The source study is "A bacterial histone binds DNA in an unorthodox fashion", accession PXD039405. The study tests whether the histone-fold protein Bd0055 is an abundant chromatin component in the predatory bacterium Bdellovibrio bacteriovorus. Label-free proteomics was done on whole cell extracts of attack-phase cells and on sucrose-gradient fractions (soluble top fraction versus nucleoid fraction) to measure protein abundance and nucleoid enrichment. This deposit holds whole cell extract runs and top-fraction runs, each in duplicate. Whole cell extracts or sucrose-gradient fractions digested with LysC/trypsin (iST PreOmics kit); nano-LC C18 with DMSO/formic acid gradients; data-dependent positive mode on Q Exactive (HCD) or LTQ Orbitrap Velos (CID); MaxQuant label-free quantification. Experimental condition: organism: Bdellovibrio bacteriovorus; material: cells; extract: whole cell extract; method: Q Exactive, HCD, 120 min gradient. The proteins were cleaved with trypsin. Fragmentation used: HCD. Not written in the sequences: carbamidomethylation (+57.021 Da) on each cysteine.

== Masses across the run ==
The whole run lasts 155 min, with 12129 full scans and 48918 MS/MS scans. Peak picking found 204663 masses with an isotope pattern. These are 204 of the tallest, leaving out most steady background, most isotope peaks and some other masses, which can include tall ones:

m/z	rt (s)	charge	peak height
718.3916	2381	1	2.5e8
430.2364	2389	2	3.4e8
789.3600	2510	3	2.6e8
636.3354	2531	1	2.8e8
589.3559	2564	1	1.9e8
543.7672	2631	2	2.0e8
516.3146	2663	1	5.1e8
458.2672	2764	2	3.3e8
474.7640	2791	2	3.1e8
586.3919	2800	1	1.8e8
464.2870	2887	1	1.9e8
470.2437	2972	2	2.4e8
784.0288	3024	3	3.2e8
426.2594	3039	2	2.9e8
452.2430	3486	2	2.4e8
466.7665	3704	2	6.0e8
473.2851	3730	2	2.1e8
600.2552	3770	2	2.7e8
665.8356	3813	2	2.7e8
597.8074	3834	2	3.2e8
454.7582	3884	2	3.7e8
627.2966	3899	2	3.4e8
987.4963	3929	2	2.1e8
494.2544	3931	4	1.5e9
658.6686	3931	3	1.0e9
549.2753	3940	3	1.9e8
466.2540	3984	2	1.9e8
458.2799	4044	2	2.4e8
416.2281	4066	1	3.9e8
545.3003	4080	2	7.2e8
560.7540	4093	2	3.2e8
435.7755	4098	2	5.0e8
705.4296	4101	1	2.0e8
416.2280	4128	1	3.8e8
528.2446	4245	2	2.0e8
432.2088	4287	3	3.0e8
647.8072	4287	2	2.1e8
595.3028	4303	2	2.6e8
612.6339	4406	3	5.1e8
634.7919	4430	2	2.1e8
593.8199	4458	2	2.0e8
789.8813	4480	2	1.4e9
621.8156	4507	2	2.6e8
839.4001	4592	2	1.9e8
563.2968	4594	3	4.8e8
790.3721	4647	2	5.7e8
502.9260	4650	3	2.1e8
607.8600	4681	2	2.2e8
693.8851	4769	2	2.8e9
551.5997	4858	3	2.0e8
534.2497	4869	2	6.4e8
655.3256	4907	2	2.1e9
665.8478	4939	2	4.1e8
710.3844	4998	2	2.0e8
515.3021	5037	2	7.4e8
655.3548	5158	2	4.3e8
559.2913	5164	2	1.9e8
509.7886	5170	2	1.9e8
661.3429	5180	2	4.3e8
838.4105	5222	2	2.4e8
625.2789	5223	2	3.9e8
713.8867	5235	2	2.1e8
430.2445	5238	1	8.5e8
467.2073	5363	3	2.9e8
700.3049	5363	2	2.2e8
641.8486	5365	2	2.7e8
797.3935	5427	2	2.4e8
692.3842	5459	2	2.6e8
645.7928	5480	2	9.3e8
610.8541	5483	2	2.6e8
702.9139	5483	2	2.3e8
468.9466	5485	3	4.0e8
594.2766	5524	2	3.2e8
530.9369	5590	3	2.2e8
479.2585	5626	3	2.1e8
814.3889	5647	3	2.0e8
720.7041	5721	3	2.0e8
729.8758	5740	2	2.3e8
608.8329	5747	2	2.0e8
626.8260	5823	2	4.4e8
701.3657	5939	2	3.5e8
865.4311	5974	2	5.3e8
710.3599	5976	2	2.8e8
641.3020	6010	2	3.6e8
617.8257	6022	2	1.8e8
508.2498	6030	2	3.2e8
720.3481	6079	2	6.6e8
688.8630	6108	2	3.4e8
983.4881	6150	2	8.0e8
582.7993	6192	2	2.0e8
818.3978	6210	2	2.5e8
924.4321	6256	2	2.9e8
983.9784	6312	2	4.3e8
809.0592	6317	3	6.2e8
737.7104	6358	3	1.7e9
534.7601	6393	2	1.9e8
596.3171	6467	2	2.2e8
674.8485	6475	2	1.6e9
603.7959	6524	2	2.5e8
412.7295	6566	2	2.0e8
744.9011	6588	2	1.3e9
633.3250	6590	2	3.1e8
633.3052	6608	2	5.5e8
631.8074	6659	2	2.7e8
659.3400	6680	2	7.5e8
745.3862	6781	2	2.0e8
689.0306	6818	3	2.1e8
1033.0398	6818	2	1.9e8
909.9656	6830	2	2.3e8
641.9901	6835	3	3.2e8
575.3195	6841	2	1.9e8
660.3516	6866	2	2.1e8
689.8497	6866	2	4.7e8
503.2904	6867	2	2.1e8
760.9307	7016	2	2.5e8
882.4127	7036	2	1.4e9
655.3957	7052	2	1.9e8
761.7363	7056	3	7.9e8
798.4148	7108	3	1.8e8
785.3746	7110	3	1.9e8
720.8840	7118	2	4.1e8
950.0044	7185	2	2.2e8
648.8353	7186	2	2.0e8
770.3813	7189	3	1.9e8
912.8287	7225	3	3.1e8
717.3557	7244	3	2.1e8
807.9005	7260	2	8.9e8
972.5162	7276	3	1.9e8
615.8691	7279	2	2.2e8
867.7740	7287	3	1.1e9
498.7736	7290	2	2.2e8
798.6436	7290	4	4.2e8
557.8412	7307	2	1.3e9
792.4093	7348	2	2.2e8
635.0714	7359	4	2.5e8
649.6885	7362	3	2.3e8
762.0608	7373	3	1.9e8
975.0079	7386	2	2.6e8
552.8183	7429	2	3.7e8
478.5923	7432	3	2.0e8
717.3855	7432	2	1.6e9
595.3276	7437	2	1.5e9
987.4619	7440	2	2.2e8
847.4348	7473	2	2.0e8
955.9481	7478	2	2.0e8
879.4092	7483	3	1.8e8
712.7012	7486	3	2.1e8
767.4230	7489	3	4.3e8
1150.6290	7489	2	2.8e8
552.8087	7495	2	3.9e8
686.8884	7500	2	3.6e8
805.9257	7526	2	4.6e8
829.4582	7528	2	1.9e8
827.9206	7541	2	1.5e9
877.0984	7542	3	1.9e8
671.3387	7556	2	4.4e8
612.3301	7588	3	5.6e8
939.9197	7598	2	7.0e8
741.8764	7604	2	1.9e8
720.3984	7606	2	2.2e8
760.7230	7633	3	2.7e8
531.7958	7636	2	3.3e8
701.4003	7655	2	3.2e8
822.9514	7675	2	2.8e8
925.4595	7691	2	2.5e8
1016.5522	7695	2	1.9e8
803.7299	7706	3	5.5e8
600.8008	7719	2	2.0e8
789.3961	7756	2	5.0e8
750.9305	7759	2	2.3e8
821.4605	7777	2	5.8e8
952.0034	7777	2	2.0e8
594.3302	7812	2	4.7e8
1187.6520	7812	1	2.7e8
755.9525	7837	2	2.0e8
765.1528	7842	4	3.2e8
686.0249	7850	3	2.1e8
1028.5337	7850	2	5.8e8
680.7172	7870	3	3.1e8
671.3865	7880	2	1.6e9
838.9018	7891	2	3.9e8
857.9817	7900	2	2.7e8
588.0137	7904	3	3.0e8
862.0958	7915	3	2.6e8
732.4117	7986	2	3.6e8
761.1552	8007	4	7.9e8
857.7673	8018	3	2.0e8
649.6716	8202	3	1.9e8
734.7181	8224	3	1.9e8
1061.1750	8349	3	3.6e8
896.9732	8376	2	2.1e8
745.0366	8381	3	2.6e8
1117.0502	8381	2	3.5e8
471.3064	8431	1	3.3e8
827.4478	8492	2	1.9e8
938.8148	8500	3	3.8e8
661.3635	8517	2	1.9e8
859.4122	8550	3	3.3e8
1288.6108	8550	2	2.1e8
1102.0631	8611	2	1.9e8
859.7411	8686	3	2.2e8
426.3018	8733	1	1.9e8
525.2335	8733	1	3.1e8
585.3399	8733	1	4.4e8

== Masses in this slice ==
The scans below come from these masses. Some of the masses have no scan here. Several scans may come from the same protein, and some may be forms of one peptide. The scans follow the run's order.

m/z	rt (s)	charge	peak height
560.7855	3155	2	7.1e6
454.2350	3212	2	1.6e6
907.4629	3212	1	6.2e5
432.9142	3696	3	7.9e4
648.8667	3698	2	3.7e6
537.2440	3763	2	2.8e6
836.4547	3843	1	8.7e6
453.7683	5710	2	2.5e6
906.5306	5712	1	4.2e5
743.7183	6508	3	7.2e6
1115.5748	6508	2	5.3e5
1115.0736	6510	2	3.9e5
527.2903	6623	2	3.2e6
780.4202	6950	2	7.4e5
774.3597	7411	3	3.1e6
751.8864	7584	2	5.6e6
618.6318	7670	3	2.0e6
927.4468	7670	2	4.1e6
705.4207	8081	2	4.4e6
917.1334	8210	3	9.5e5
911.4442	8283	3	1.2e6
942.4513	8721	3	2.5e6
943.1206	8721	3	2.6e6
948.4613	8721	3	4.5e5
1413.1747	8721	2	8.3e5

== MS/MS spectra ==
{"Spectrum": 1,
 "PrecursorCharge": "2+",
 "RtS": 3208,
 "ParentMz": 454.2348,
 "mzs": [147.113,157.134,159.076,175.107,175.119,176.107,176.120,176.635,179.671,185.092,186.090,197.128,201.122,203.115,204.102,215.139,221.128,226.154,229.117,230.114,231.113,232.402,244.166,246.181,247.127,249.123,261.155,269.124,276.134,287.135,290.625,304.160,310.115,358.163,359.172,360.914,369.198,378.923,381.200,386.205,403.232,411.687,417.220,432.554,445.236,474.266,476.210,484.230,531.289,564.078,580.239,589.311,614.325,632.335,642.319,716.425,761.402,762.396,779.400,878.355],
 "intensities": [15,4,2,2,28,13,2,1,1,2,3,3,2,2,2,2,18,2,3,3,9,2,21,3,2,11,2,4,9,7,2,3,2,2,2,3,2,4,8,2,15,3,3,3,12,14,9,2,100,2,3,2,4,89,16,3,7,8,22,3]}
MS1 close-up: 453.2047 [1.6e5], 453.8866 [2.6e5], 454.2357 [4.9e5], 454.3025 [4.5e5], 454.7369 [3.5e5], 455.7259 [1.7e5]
Candidate peptides:
- GAFTGAVER - 0.99
Assignments: int(TG) = 159.076; y1 = 175.119; int(VE-CO) = 201.122; int(FT-CO) = 221.128; int(VE) = 229.117; int(TGA) = 230.114; int(FT-H2O) = 231.113; int(FT) = 249.123; b3 = 276.134; y2-NH3 = 287.135; y2 = 304.160; b4-H2O = 359.172; y7-H2O++ = 381.200; y3-NH3 = 386.205; y3 = 403.232; y4 = 474.266; y5 = 531.289; y6-H2O = 614.325; y6 = 632.335; y7-H2O = 761.402; y7 = 779.400

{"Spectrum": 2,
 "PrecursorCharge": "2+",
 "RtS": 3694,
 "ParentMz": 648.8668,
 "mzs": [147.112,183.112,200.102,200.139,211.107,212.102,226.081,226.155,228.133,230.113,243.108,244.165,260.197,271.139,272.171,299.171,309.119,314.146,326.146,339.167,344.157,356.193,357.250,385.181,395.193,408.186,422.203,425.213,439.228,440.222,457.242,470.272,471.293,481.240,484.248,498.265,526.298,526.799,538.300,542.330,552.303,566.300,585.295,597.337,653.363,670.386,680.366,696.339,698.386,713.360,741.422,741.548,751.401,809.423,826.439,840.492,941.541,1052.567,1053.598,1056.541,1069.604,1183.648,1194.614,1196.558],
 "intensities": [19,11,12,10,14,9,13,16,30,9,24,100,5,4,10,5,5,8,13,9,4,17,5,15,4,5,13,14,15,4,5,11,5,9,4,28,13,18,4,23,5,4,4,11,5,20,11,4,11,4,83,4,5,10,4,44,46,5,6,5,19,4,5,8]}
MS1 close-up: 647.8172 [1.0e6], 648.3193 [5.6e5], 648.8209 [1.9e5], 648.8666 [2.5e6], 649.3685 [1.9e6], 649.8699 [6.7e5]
Candidate peptides:
- INQTVAQANIPK - 0.99
Assignments: y1 = 147.112; int(AQ) = 200.102; a2 = 200.139; b2-NH3 = 211.107; int(QT-H2O) = 212.102; y2-H2O = 226.155; b2 = 228.133; int(QT) = 230.113; int(NQ) = 243.108; y2 = 244.165; int(AQA) = 271.139; int(VAQ) = 299.171; int(QAN) = 314.146; int(NQT-H2O) = 326.146; b3-NH3 = 339.167; int(NQT) = 344.157; b3 = 356.193; y3 = 357.250; int(AQAN) = 385.181; b4-H2O = 439.228; b4 = 457.242; y4 = 471.293; y10-H2O++ = 526.298; b5-H2O = 538.300; y5 = 542.330; y6-NH3 = 653.363; y6 = 670.386; y7 = 741.422; b8-NH3 = 809.423; b8 = 826.439; y8 = 840.492; y9 = 941.541; y10-NH3 = 1052.567; y10 = 1069.604; y11 = 1183.648

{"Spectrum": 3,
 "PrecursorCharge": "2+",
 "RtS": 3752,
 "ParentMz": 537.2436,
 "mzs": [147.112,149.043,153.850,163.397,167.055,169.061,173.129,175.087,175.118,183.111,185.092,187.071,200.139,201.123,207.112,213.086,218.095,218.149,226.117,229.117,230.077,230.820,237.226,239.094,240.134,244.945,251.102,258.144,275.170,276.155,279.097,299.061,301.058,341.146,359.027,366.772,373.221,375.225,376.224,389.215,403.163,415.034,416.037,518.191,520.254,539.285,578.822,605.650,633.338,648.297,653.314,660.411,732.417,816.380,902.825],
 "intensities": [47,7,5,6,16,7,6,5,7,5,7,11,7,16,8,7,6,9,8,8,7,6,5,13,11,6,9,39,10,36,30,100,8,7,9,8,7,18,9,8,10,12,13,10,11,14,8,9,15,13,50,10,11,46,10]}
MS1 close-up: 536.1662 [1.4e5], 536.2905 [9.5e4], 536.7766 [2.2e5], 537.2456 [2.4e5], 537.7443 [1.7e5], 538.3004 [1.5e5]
Candidate peptides:
- EGAYDYVEK - 0.99
Assignments: y1 = 147.112; b2-H2O = 169.061; b2 = 187.071; y2-H2O = 258.144; y2 = 276.155; y3 = 375.225; b4-H2O = 403.163; b5-H2O = 518.191; y5 = 653.314; y6 = 816.380

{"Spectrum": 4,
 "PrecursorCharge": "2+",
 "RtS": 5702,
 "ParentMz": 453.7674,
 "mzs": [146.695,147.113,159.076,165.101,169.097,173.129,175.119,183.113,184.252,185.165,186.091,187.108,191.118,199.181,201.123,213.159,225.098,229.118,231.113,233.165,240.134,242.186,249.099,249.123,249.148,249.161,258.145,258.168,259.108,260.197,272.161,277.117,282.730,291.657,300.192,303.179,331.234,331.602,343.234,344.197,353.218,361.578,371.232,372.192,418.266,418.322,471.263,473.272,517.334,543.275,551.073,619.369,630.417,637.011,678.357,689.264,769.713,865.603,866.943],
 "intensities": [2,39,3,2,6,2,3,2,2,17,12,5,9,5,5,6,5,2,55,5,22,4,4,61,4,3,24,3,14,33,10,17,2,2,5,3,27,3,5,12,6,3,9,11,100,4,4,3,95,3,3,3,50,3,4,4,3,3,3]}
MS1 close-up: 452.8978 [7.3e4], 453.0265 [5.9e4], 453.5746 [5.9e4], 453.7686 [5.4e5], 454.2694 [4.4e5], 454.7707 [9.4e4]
Candidate peptides:
- EFIVSALK - 0.99
Assignments: y1 = 147.113; int(SA) = 159.076; int(VS-H2O) = 169.097; int(IV-CO) = 185.165; int(VS) = 187.108; y4-NH3++ = 201.123; int(IV) = 213.159; int(VSA-H2O) = 240.134; y2-H2O = 242.186; a2 = 249.123; int(VSA) = 258.145; b2-H2O = 259.108; y2 = 260.197; int(SAL) = 272.161; b2 = 277.117; int(IVS) = 300.192; y3 = 331.234; b3-H2O = 372.192; y4 = 418.266; b4-H2O = 471.263; y5 = 517.334; y6 = 630.417

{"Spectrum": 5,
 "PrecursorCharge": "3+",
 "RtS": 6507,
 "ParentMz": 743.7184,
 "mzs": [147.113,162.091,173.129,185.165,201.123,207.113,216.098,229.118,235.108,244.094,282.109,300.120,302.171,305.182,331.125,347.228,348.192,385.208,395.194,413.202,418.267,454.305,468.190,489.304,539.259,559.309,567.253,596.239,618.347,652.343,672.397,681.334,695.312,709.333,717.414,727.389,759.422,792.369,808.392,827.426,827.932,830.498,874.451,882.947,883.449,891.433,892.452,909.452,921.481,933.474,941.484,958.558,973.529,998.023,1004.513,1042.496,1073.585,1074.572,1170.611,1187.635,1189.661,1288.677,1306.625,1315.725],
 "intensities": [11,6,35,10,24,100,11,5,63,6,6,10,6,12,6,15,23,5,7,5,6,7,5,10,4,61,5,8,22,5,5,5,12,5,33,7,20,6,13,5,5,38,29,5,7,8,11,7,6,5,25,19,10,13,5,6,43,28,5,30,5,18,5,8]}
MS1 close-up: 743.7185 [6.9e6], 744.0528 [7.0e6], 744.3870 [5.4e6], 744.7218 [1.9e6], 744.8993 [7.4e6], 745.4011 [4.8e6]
Candidate peptides:
- SFIVENSHQITVDSLPDSIK - 0.99
Assignments: y1 = 147.113; int(TV-CO) = 173.129; int(TV) = 201.123; a2 = 207.113; int(EN-CO) = 216.098; int(VE) = 229.118; b2 = 235.108; int(EN) = 244.094; int(PDS-H2O) = 282.109; int(PDS) = 300.120; int(ENS) = 331.125; y3 = 347.228; b3 = 348.192; int(DSLP) = 413.202; y5 = 559.309; y6 = 672.397; y7 = 759.422; y15++ = 827.426; y15++ isotope = 827.932; y8 = 874.451; y16-H2O++ = 882.947; y16-H2O++ isotope = 883.449; y17++ = 941.484; y9 = 973.529; y18++ = 998.023; b9 = 1042.496; y10 = 1074.572; y12 = 1315.725

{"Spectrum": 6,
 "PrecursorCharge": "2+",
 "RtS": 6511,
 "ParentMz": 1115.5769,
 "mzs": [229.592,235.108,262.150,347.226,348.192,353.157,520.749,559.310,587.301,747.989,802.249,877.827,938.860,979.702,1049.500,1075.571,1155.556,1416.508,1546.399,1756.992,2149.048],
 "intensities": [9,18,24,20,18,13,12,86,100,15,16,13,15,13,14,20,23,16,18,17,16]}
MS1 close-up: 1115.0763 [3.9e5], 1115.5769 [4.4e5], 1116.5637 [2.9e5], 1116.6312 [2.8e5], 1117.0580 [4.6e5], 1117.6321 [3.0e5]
Candidate peptides:
- SFIVENSHQITVDSLPDSIK selected as M+1 - 0.60
Assignments: b2 = 235.108; y3 = 347.226; b3 = 348.192; int(SHQ) = 353.157; y5 = 559.310

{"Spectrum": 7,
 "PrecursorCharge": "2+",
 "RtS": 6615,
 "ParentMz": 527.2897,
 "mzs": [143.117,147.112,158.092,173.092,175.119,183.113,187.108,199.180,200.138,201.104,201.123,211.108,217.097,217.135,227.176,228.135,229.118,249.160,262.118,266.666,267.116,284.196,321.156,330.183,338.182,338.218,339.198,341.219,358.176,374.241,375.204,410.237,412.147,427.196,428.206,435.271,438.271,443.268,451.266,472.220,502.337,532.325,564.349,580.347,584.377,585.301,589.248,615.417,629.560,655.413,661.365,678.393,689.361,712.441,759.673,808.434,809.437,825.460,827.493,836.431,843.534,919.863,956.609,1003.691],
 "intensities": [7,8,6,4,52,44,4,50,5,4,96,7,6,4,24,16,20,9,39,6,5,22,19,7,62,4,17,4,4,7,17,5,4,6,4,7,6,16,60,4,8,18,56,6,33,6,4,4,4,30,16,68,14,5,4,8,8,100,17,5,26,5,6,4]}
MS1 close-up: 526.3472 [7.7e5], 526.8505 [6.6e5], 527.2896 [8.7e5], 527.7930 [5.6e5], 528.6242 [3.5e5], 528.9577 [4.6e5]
Candidate peptides:
- EVFNLIYR - 0.99
Assignments: y1-NH3 = 158.092; y1 = 175.119; int(LI-CO) = 199.180; int(NL-CO) = 200.138; a2 = 201.123; b2-H2O = 211.108; int(LI) = 227.176; int(NL) = 228.135; b2 = 229.118; int(FN) = 262.118; y2-NH3 = 321.156; y2 = 338.182; int(NLI) = 341.219; b3-H2O = 358.176; int(FNL) = 375.204; y3 = 451.266; b4-H2O = 472.220; y4 = 564.349; b5-H2O = 585.301; y5-NH3 = 661.365; y5 = 678.393; y6-NH3 = 808.434; y6-NH3 isotope = 809.437; y6 = 825.460

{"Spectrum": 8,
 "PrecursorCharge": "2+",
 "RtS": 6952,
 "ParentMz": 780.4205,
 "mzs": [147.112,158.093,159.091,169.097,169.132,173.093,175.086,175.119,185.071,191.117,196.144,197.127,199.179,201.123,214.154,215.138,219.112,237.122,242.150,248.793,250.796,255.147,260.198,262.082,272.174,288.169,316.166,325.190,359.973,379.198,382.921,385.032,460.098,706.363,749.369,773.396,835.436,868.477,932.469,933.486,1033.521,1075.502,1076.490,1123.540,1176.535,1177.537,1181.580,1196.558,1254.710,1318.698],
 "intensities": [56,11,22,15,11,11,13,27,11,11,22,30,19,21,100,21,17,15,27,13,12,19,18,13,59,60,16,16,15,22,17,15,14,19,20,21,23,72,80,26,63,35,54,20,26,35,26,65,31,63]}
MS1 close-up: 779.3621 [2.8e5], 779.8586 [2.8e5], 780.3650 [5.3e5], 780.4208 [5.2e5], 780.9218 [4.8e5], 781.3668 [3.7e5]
Candidate peptides:
- QITAITPEALDM[Oxidation]LK - 0.90
Assignments: y1 = 147.112; a2 = 214.154; b2 = 242.150; y2 = 260.198; b3-H2O = 325.190; y7 = 835.436; y8-CH4SO = 868.477; y8 = 932.469; y9 = 1033.521; y12 = 1318.698

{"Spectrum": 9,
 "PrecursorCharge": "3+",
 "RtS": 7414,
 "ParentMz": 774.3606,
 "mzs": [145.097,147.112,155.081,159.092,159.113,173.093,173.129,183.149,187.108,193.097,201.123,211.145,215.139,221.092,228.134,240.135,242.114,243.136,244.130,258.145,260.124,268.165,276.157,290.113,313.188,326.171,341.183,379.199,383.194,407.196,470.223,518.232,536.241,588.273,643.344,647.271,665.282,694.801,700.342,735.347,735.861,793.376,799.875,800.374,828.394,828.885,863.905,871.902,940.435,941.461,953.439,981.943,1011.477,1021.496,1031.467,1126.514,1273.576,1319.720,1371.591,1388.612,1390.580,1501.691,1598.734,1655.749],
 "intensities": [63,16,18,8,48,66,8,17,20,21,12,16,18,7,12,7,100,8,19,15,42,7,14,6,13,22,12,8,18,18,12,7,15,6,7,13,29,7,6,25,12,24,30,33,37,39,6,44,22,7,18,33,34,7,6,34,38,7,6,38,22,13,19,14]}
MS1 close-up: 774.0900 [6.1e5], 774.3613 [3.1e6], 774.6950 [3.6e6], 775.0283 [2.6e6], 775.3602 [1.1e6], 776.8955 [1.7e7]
Candidate peptides:
- TASVGYSGPLDFDAFKEEMEK - 0.99
Assignments: a2 = 145.097; y1 = 147.112; b2-H2O = 155.081; int(SV-CO) = 159.113; b2 = 173.093; int(PL-CO) = 183.149; int(SV) = 187.108; int(GY-CO) = 193.097; int(PL) = 211.145; int(GY) = 221.092; b3-H2O = 242.114; int(SVG) = 244.130; y2-H2O = 258.145; b3 = 260.124; int(GPL) = 268.165; y2 = 276.157; int(PLD) = 326.171; b4-H2O = 341.183; int(GPLD) = 383.194; y3 = 407.196; y4-H2O = 518.232; y4 = 536.241; y5-H2O = 647.271; y5 = 665.282; y11++ = 694.801; y6 = 793.376; y13++ = 799.875; y13++ isotope = 800.374; y14++ = 828.394; b16++ = 828.885; y15++ = 871.902; y7 = 940.435; y16++ = 953.439; y17++ = 981.943; y8 = 1011.477; y18++ = 1031.467; y9 = 1126.514; y10 = 1273.576; y11-NH3 = 1371.591; y11 = 1388.612; y12 = 1501.691; y13 = 1598.734; y14 = 1655.749

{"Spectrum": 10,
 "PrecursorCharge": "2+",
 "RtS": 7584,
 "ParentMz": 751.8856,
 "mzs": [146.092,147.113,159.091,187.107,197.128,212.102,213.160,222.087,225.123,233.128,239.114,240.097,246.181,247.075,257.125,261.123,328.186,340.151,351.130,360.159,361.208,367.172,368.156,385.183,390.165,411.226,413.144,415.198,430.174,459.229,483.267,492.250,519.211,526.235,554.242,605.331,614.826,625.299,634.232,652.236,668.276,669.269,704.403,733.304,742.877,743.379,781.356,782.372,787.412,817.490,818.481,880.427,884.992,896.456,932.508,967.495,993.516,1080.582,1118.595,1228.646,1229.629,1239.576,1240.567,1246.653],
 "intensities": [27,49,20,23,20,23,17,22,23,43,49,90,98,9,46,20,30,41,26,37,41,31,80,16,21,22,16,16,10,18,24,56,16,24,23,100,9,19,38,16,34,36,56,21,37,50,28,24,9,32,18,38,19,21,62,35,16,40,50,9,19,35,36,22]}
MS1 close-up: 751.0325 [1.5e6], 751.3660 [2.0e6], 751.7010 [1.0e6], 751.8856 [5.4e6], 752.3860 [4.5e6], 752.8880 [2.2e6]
Candidate peptides:
- QQQWDLVLMDVK - 0.99
Assignments: y1 = 147.113; immonium W = 159.091; int(LV) = 213.160; b2-H2O = 239.114; b2-NH3 = 240.097; y2 = 246.181; int(MD) = 247.075; b2 = 257.125; int(DLV) = 328.186; int(LMD) = 360.159; y3 = 361.208; b3-H2O = 367.172; b3-NH3 = 368.156; b3 = 385.183; int(WDL) = 415.198; int(QWD) = 430.174; int(VLMD) = 459.229; y4 = 492.250; b4-NH3 = 554.242; y5 = 605.331; y10-H2O++ = 614.826; b5-H2O = 668.276; b5-NH3 = 669.269; y6 = 704.403; parent-H2O++ = 742.877; parent-NH3++ = 743.379; b6-H2O = 781.356; y7 = 817.490; b7-H2O = 880.427; y8 = 932.508; b8-H2O = 993.516; y9 = 1118.595; y10-H2O = 1228.646; y10-NH3 = 1229.629; b10-H2O = 1239.576; b10-NH3 = 1240.567; y10 = 1246.653

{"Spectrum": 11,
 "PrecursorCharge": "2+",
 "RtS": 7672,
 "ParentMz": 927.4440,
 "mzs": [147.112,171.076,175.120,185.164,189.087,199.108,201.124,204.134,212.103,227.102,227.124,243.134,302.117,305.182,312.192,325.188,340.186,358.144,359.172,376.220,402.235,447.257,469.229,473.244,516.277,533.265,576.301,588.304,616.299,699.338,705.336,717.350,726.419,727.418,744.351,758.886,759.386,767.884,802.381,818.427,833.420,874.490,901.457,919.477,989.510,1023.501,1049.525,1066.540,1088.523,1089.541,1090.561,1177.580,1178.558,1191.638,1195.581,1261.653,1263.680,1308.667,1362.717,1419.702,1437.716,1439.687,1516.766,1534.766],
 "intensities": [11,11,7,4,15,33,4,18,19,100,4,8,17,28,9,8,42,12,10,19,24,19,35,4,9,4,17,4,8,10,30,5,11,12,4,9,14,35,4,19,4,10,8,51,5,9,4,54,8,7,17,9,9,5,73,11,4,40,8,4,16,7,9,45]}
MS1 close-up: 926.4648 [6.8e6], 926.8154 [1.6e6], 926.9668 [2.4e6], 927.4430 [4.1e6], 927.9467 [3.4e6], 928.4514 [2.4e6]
Candidate peptides:
- STMPEIEFTIEEAATGK - 0.99
Assignments: y1 = 147.112; b2-H2O = 171.076; b2 = 189.087; int(PE-CO) = 199.108; y2 = 204.134; int(PE) = 227.102; int(EI) = 243.134; b3-H2O = 302.117; y3 = 305.182; int(PEI) = 340.186; int(MPE) = 358.144; y4 = 376.220; y5 = 447.257; int(PEIE) = 469.229; y6 = 576.301; int(PEIEF) = 616.299; y7 = 705.336; int(PEIEFT) = 717.350; y14-H2O++ = 758.886; y14-H2O++ isotope = 759.386; y14++ = 767.884; y8 = 818.427; y15++ = 833.420; y9-H2O = 901.457; y9 = 919.477; y10-NH3 = 1049.525; y10 = 1066.540; y11-H2O = 1177.580; y11-NH3 = 1178.558; y11 = 1195.581; y12 = 1308.667; y13-H2O = 1419.702; y13 = 1437.716; y14-H2O = 1516.766; y14 = 1534.766

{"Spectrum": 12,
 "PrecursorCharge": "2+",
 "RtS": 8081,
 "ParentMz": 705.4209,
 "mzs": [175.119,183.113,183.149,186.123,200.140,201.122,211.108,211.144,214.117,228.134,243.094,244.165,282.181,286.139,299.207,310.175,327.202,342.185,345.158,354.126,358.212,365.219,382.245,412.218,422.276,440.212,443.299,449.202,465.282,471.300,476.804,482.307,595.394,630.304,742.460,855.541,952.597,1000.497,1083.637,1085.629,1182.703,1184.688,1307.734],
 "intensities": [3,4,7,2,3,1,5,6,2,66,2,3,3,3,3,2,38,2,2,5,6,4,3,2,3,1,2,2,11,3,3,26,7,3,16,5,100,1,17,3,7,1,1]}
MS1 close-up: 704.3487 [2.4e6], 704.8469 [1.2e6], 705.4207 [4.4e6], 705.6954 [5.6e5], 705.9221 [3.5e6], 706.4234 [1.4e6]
Candidate peptides:
- LNVMPIFLPPLR - 0.99
Assignments: y1 = 175.119; int(PI-CO) = 183.149; int(NV-CO) = 186.123; a2 = 200.140; b2-NH3 = 211.108; int(PI) = 211.144; int(NV) = 214.117; b2 = 228.134; a3 = 299.207; b3-NH3 = 310.175; b3 = 327.202; int(MPI) = 342.185; int(NVM) = 345.158; int(PIF) = 358.212; y4-NH3 = 465.282; int(PIFL) = 471.300; y8++ = 476.804; y4 = 482.307; y5 = 595.394; y6 = 742.460; y7 = 855.541; y8 = 952.597; y9 = 1083.637; y10 = 1182.703

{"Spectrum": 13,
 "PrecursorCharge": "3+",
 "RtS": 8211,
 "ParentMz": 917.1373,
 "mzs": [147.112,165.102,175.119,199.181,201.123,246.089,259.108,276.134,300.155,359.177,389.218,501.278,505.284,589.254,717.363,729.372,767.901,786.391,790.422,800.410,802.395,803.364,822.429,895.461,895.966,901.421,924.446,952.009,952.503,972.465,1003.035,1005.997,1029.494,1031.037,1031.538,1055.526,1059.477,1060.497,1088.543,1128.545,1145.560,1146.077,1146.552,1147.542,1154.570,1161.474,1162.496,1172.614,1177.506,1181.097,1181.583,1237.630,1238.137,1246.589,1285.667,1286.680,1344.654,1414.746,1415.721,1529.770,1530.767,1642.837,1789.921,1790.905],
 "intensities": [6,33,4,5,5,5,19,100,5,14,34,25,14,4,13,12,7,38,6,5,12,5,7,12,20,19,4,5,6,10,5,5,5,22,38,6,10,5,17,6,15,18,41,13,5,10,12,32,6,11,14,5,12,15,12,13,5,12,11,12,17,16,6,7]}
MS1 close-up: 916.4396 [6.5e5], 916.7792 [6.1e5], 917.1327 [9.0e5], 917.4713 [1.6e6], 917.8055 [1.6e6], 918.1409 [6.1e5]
Candidate peptides:
- FQLANN[Deamidated]GTLFLDEIGELRPDMQVK - 0.85
Assignments: y1 = 147.112; b2-NH3 = 259.108; b2 = 276.134; int(EIG) = 300.155; y6++ = 359.177; b3 = 389.218; y4 = 505.284; y6 = 717.363; y15++ = 895.461; y15++ isotope = 895.966; y16++ = 952.009; y16++ isotope = 952.503; y18++ = 1031.037; y18++ isotope = 1031.538; y19++ = 1088.543; y20++ = 1145.560; y10 = 1172.614; y21++ = 1181.097; y22++ = 1237.630; y22++ isotope = 1238.137; y12 = 1414.746; y13 = 1529.770; y13 isotope = 1530.767; y14 = 1642.837; y15 = 1789.921

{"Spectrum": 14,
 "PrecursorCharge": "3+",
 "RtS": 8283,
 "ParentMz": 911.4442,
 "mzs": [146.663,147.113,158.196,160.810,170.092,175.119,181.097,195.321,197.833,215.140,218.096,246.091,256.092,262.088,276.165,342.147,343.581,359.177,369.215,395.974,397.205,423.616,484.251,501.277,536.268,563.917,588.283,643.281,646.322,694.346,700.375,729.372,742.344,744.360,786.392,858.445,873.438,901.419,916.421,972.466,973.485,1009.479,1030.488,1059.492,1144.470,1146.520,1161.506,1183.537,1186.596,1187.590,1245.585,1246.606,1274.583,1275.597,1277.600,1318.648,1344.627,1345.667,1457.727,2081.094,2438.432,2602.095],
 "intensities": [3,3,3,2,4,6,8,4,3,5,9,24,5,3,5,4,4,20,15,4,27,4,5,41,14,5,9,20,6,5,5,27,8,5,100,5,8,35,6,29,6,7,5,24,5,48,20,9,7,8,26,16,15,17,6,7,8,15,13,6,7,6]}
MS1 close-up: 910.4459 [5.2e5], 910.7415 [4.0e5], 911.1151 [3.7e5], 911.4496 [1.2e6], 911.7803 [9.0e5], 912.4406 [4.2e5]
Candidate peptides: unknown

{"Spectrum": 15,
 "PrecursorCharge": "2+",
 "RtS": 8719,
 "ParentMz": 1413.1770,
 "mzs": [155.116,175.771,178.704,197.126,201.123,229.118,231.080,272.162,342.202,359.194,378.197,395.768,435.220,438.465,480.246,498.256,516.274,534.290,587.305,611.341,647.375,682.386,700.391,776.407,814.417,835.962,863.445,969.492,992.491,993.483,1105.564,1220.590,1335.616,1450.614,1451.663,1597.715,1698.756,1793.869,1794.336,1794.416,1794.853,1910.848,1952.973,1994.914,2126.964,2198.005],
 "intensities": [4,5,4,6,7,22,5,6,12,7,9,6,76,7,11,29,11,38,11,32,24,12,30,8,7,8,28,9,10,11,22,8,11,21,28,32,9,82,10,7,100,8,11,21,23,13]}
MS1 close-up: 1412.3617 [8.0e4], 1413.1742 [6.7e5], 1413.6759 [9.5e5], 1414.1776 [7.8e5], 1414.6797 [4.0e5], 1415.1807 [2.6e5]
Candidate peptides:
- DLISSLAMSNPVFDDDIESEIVGGSSK - 0.99
Assignments: int(PV) = 197.126; a2 = 201.123; b2 = 229.118; int(SLA) = 272.162; b3 = 342.202; int(SSLA) = 359.194; y4 = 378.197; y5 = 435.220; b5-H2O = 498.256; b5 = 516.274; y6 = 534.290; b6-H2O = 611.341; y7 = 647.375; b7-H2O = 682.386; b7 = 700.391; y8 = 776.407; y9 = 863.445; y10 = 992.491; y11 = 1105.564; y12 = 1220.590; y13 = 1335.616; y15 = 1597.715; y17 = 1793.869; y19 = 1994.914

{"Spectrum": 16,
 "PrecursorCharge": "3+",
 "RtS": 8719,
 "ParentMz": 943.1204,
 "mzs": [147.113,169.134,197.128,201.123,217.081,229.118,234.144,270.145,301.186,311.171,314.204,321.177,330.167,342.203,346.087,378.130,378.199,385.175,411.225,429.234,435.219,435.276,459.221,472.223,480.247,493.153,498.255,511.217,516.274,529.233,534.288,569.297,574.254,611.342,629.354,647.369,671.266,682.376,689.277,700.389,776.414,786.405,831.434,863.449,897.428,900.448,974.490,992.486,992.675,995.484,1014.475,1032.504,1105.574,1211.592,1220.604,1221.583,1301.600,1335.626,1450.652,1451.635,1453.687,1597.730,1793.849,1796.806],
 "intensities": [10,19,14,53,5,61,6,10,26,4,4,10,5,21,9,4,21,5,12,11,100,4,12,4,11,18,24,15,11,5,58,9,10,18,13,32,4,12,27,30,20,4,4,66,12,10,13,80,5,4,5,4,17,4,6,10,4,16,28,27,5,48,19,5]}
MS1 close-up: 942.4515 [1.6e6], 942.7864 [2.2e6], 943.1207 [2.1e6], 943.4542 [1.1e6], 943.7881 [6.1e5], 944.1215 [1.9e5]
Candidate peptides:
- DLISSLAMSNPVFDDDIESEIVGGSSK selected as M+2 - 0.99
Assignments: y1 = 147.113; int(PV-CO) = 169.134; int(PV) = 197.128; a2 = 201.123; int(ES) = 217.081; b2 = 229.118; y2 = 234.144; int(NPV) = 311.171; a3 = 314.204; y3 = 321.177; int(IES) = 330.167; b3 = 342.203; int(DDD) = 346.087; int(FDD) = 378.130; y4 = 378.199; b4-H2O = 411.225; b4 = 429.234; y5 = 435.219; int(PVFD) = 459.221; int(FDDD) = 493.153; b5-H2O = 498.255; y6 = 534.288; int(PVFDD) = 574.254; b6-H2O = 611.342; b6 = 629.354; y7 = 647.369; b7-H2O = 682.376; int(PVFDDD) = 689.277; b7 = 700.389; y8 = 776.414; b8 = 831.434; y9 = 863.449; y17++ = 897.428; b9-H2O = 900.448; y10-H2O = 974.490; y10 = 992.486; b10 = 1032.504; y11 = 1105.574; b12-NH3 = 1211.592; y12 = 1220.604; y13 = 1335.626; y14 = 1450.652; y15 = 1597.730; y17 = 1793.849

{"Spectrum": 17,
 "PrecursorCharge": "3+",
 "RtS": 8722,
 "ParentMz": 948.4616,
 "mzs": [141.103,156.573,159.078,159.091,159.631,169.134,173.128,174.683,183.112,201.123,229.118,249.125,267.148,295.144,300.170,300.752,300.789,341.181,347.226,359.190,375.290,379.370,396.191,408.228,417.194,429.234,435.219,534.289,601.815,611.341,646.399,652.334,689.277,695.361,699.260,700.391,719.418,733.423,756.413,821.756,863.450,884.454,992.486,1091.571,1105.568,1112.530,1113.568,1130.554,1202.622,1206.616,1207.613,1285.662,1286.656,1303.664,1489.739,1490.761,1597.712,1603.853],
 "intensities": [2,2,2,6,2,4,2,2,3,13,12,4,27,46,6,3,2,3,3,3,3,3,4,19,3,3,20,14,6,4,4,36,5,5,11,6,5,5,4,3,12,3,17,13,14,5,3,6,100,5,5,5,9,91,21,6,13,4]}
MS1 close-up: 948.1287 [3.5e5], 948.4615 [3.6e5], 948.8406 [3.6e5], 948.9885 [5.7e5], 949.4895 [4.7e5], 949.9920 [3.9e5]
Candidate peptides:
- DLISSLAM[Oxidation]SNPVFDDDIESEIVGGSSK selected as M+2 - 0.85
Assignments: a2 = 201.123; b2 = 229.118; b4 = 429.234; y5 = 435.219; y6 = 534.289; b6-H2O = 611.341; b7 = 700.391; y9 = 863.450; y10 = 992.486; y11 = 1105.568; y15 = 1597.712

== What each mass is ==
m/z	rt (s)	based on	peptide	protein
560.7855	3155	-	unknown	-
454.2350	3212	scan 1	GAFTGAVER	atoC
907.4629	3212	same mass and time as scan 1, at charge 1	GAFTGAVER	atoC
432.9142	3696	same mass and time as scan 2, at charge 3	INQTVAQANIPK	atoC
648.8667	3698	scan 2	INQTVAQANIPK	atoC
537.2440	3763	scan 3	EGAYDYVEK	atoC
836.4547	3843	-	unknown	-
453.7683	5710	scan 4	EFIVSALK	atoC
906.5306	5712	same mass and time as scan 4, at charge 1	EFIVSALK	atoC
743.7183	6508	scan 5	SFIVENSHQITVDSLPDSIK	atoC
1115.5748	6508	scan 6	SFIVENSHQITVDSLPDSIK selected as M+1 (uncertain)	atoC, if the peptide is right
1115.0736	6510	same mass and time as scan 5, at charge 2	SFIVENSHQITVDSLPDSIK	atoC
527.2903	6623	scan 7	EVFNLIYR	atoC
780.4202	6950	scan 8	QITAITPEALDM[Oxidation]LK	atoC
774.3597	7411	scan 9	TASVGYSGPLDFDAFKEEMEK	atoC
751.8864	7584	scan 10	QQQWDLVLMDVK	atoC
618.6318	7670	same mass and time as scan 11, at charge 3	STMPEIEFTIEEAATGK	atoC
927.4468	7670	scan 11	STMPEIEFTIEEAATGK	atoC
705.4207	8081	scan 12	LNVMPIFLPPLR	atoC
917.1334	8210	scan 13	FQLANN[Deamidated]GTLFLDEIGELRPDMQVK	atoC
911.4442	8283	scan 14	unknown	-
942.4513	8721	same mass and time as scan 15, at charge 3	DLISSLAMSNPVFDDDIESEIVGGSSK	atoC
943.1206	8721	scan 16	DLISSLAMSNPVFDDDIESEIVGGSSK selected as M+2	atoC
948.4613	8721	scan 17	DLISSLAM[Oxidation]SNPVFDDDIESEIVGGSSK selected as M+2	atoC
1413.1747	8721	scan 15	DLISSLAMSNPVFDDDIESEIVGGSSK	atoC

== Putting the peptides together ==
- Scans 1, 2, 3, 4, 5, 7, 8, 9, 10, 11, 12, 13, 15, 16 and 17: 13 peptides of Acetoacetate metabolism regulatory protein atoC (atoC, Q6MMW8). These scans cover residues 26-42, 50-61, 101-109, 128-154, 157-164, 223-231, 236-259, 309-320, 344-357, 375-394, 404-432 and 438-449 of its 470 residues. Scan 6 may belong here too.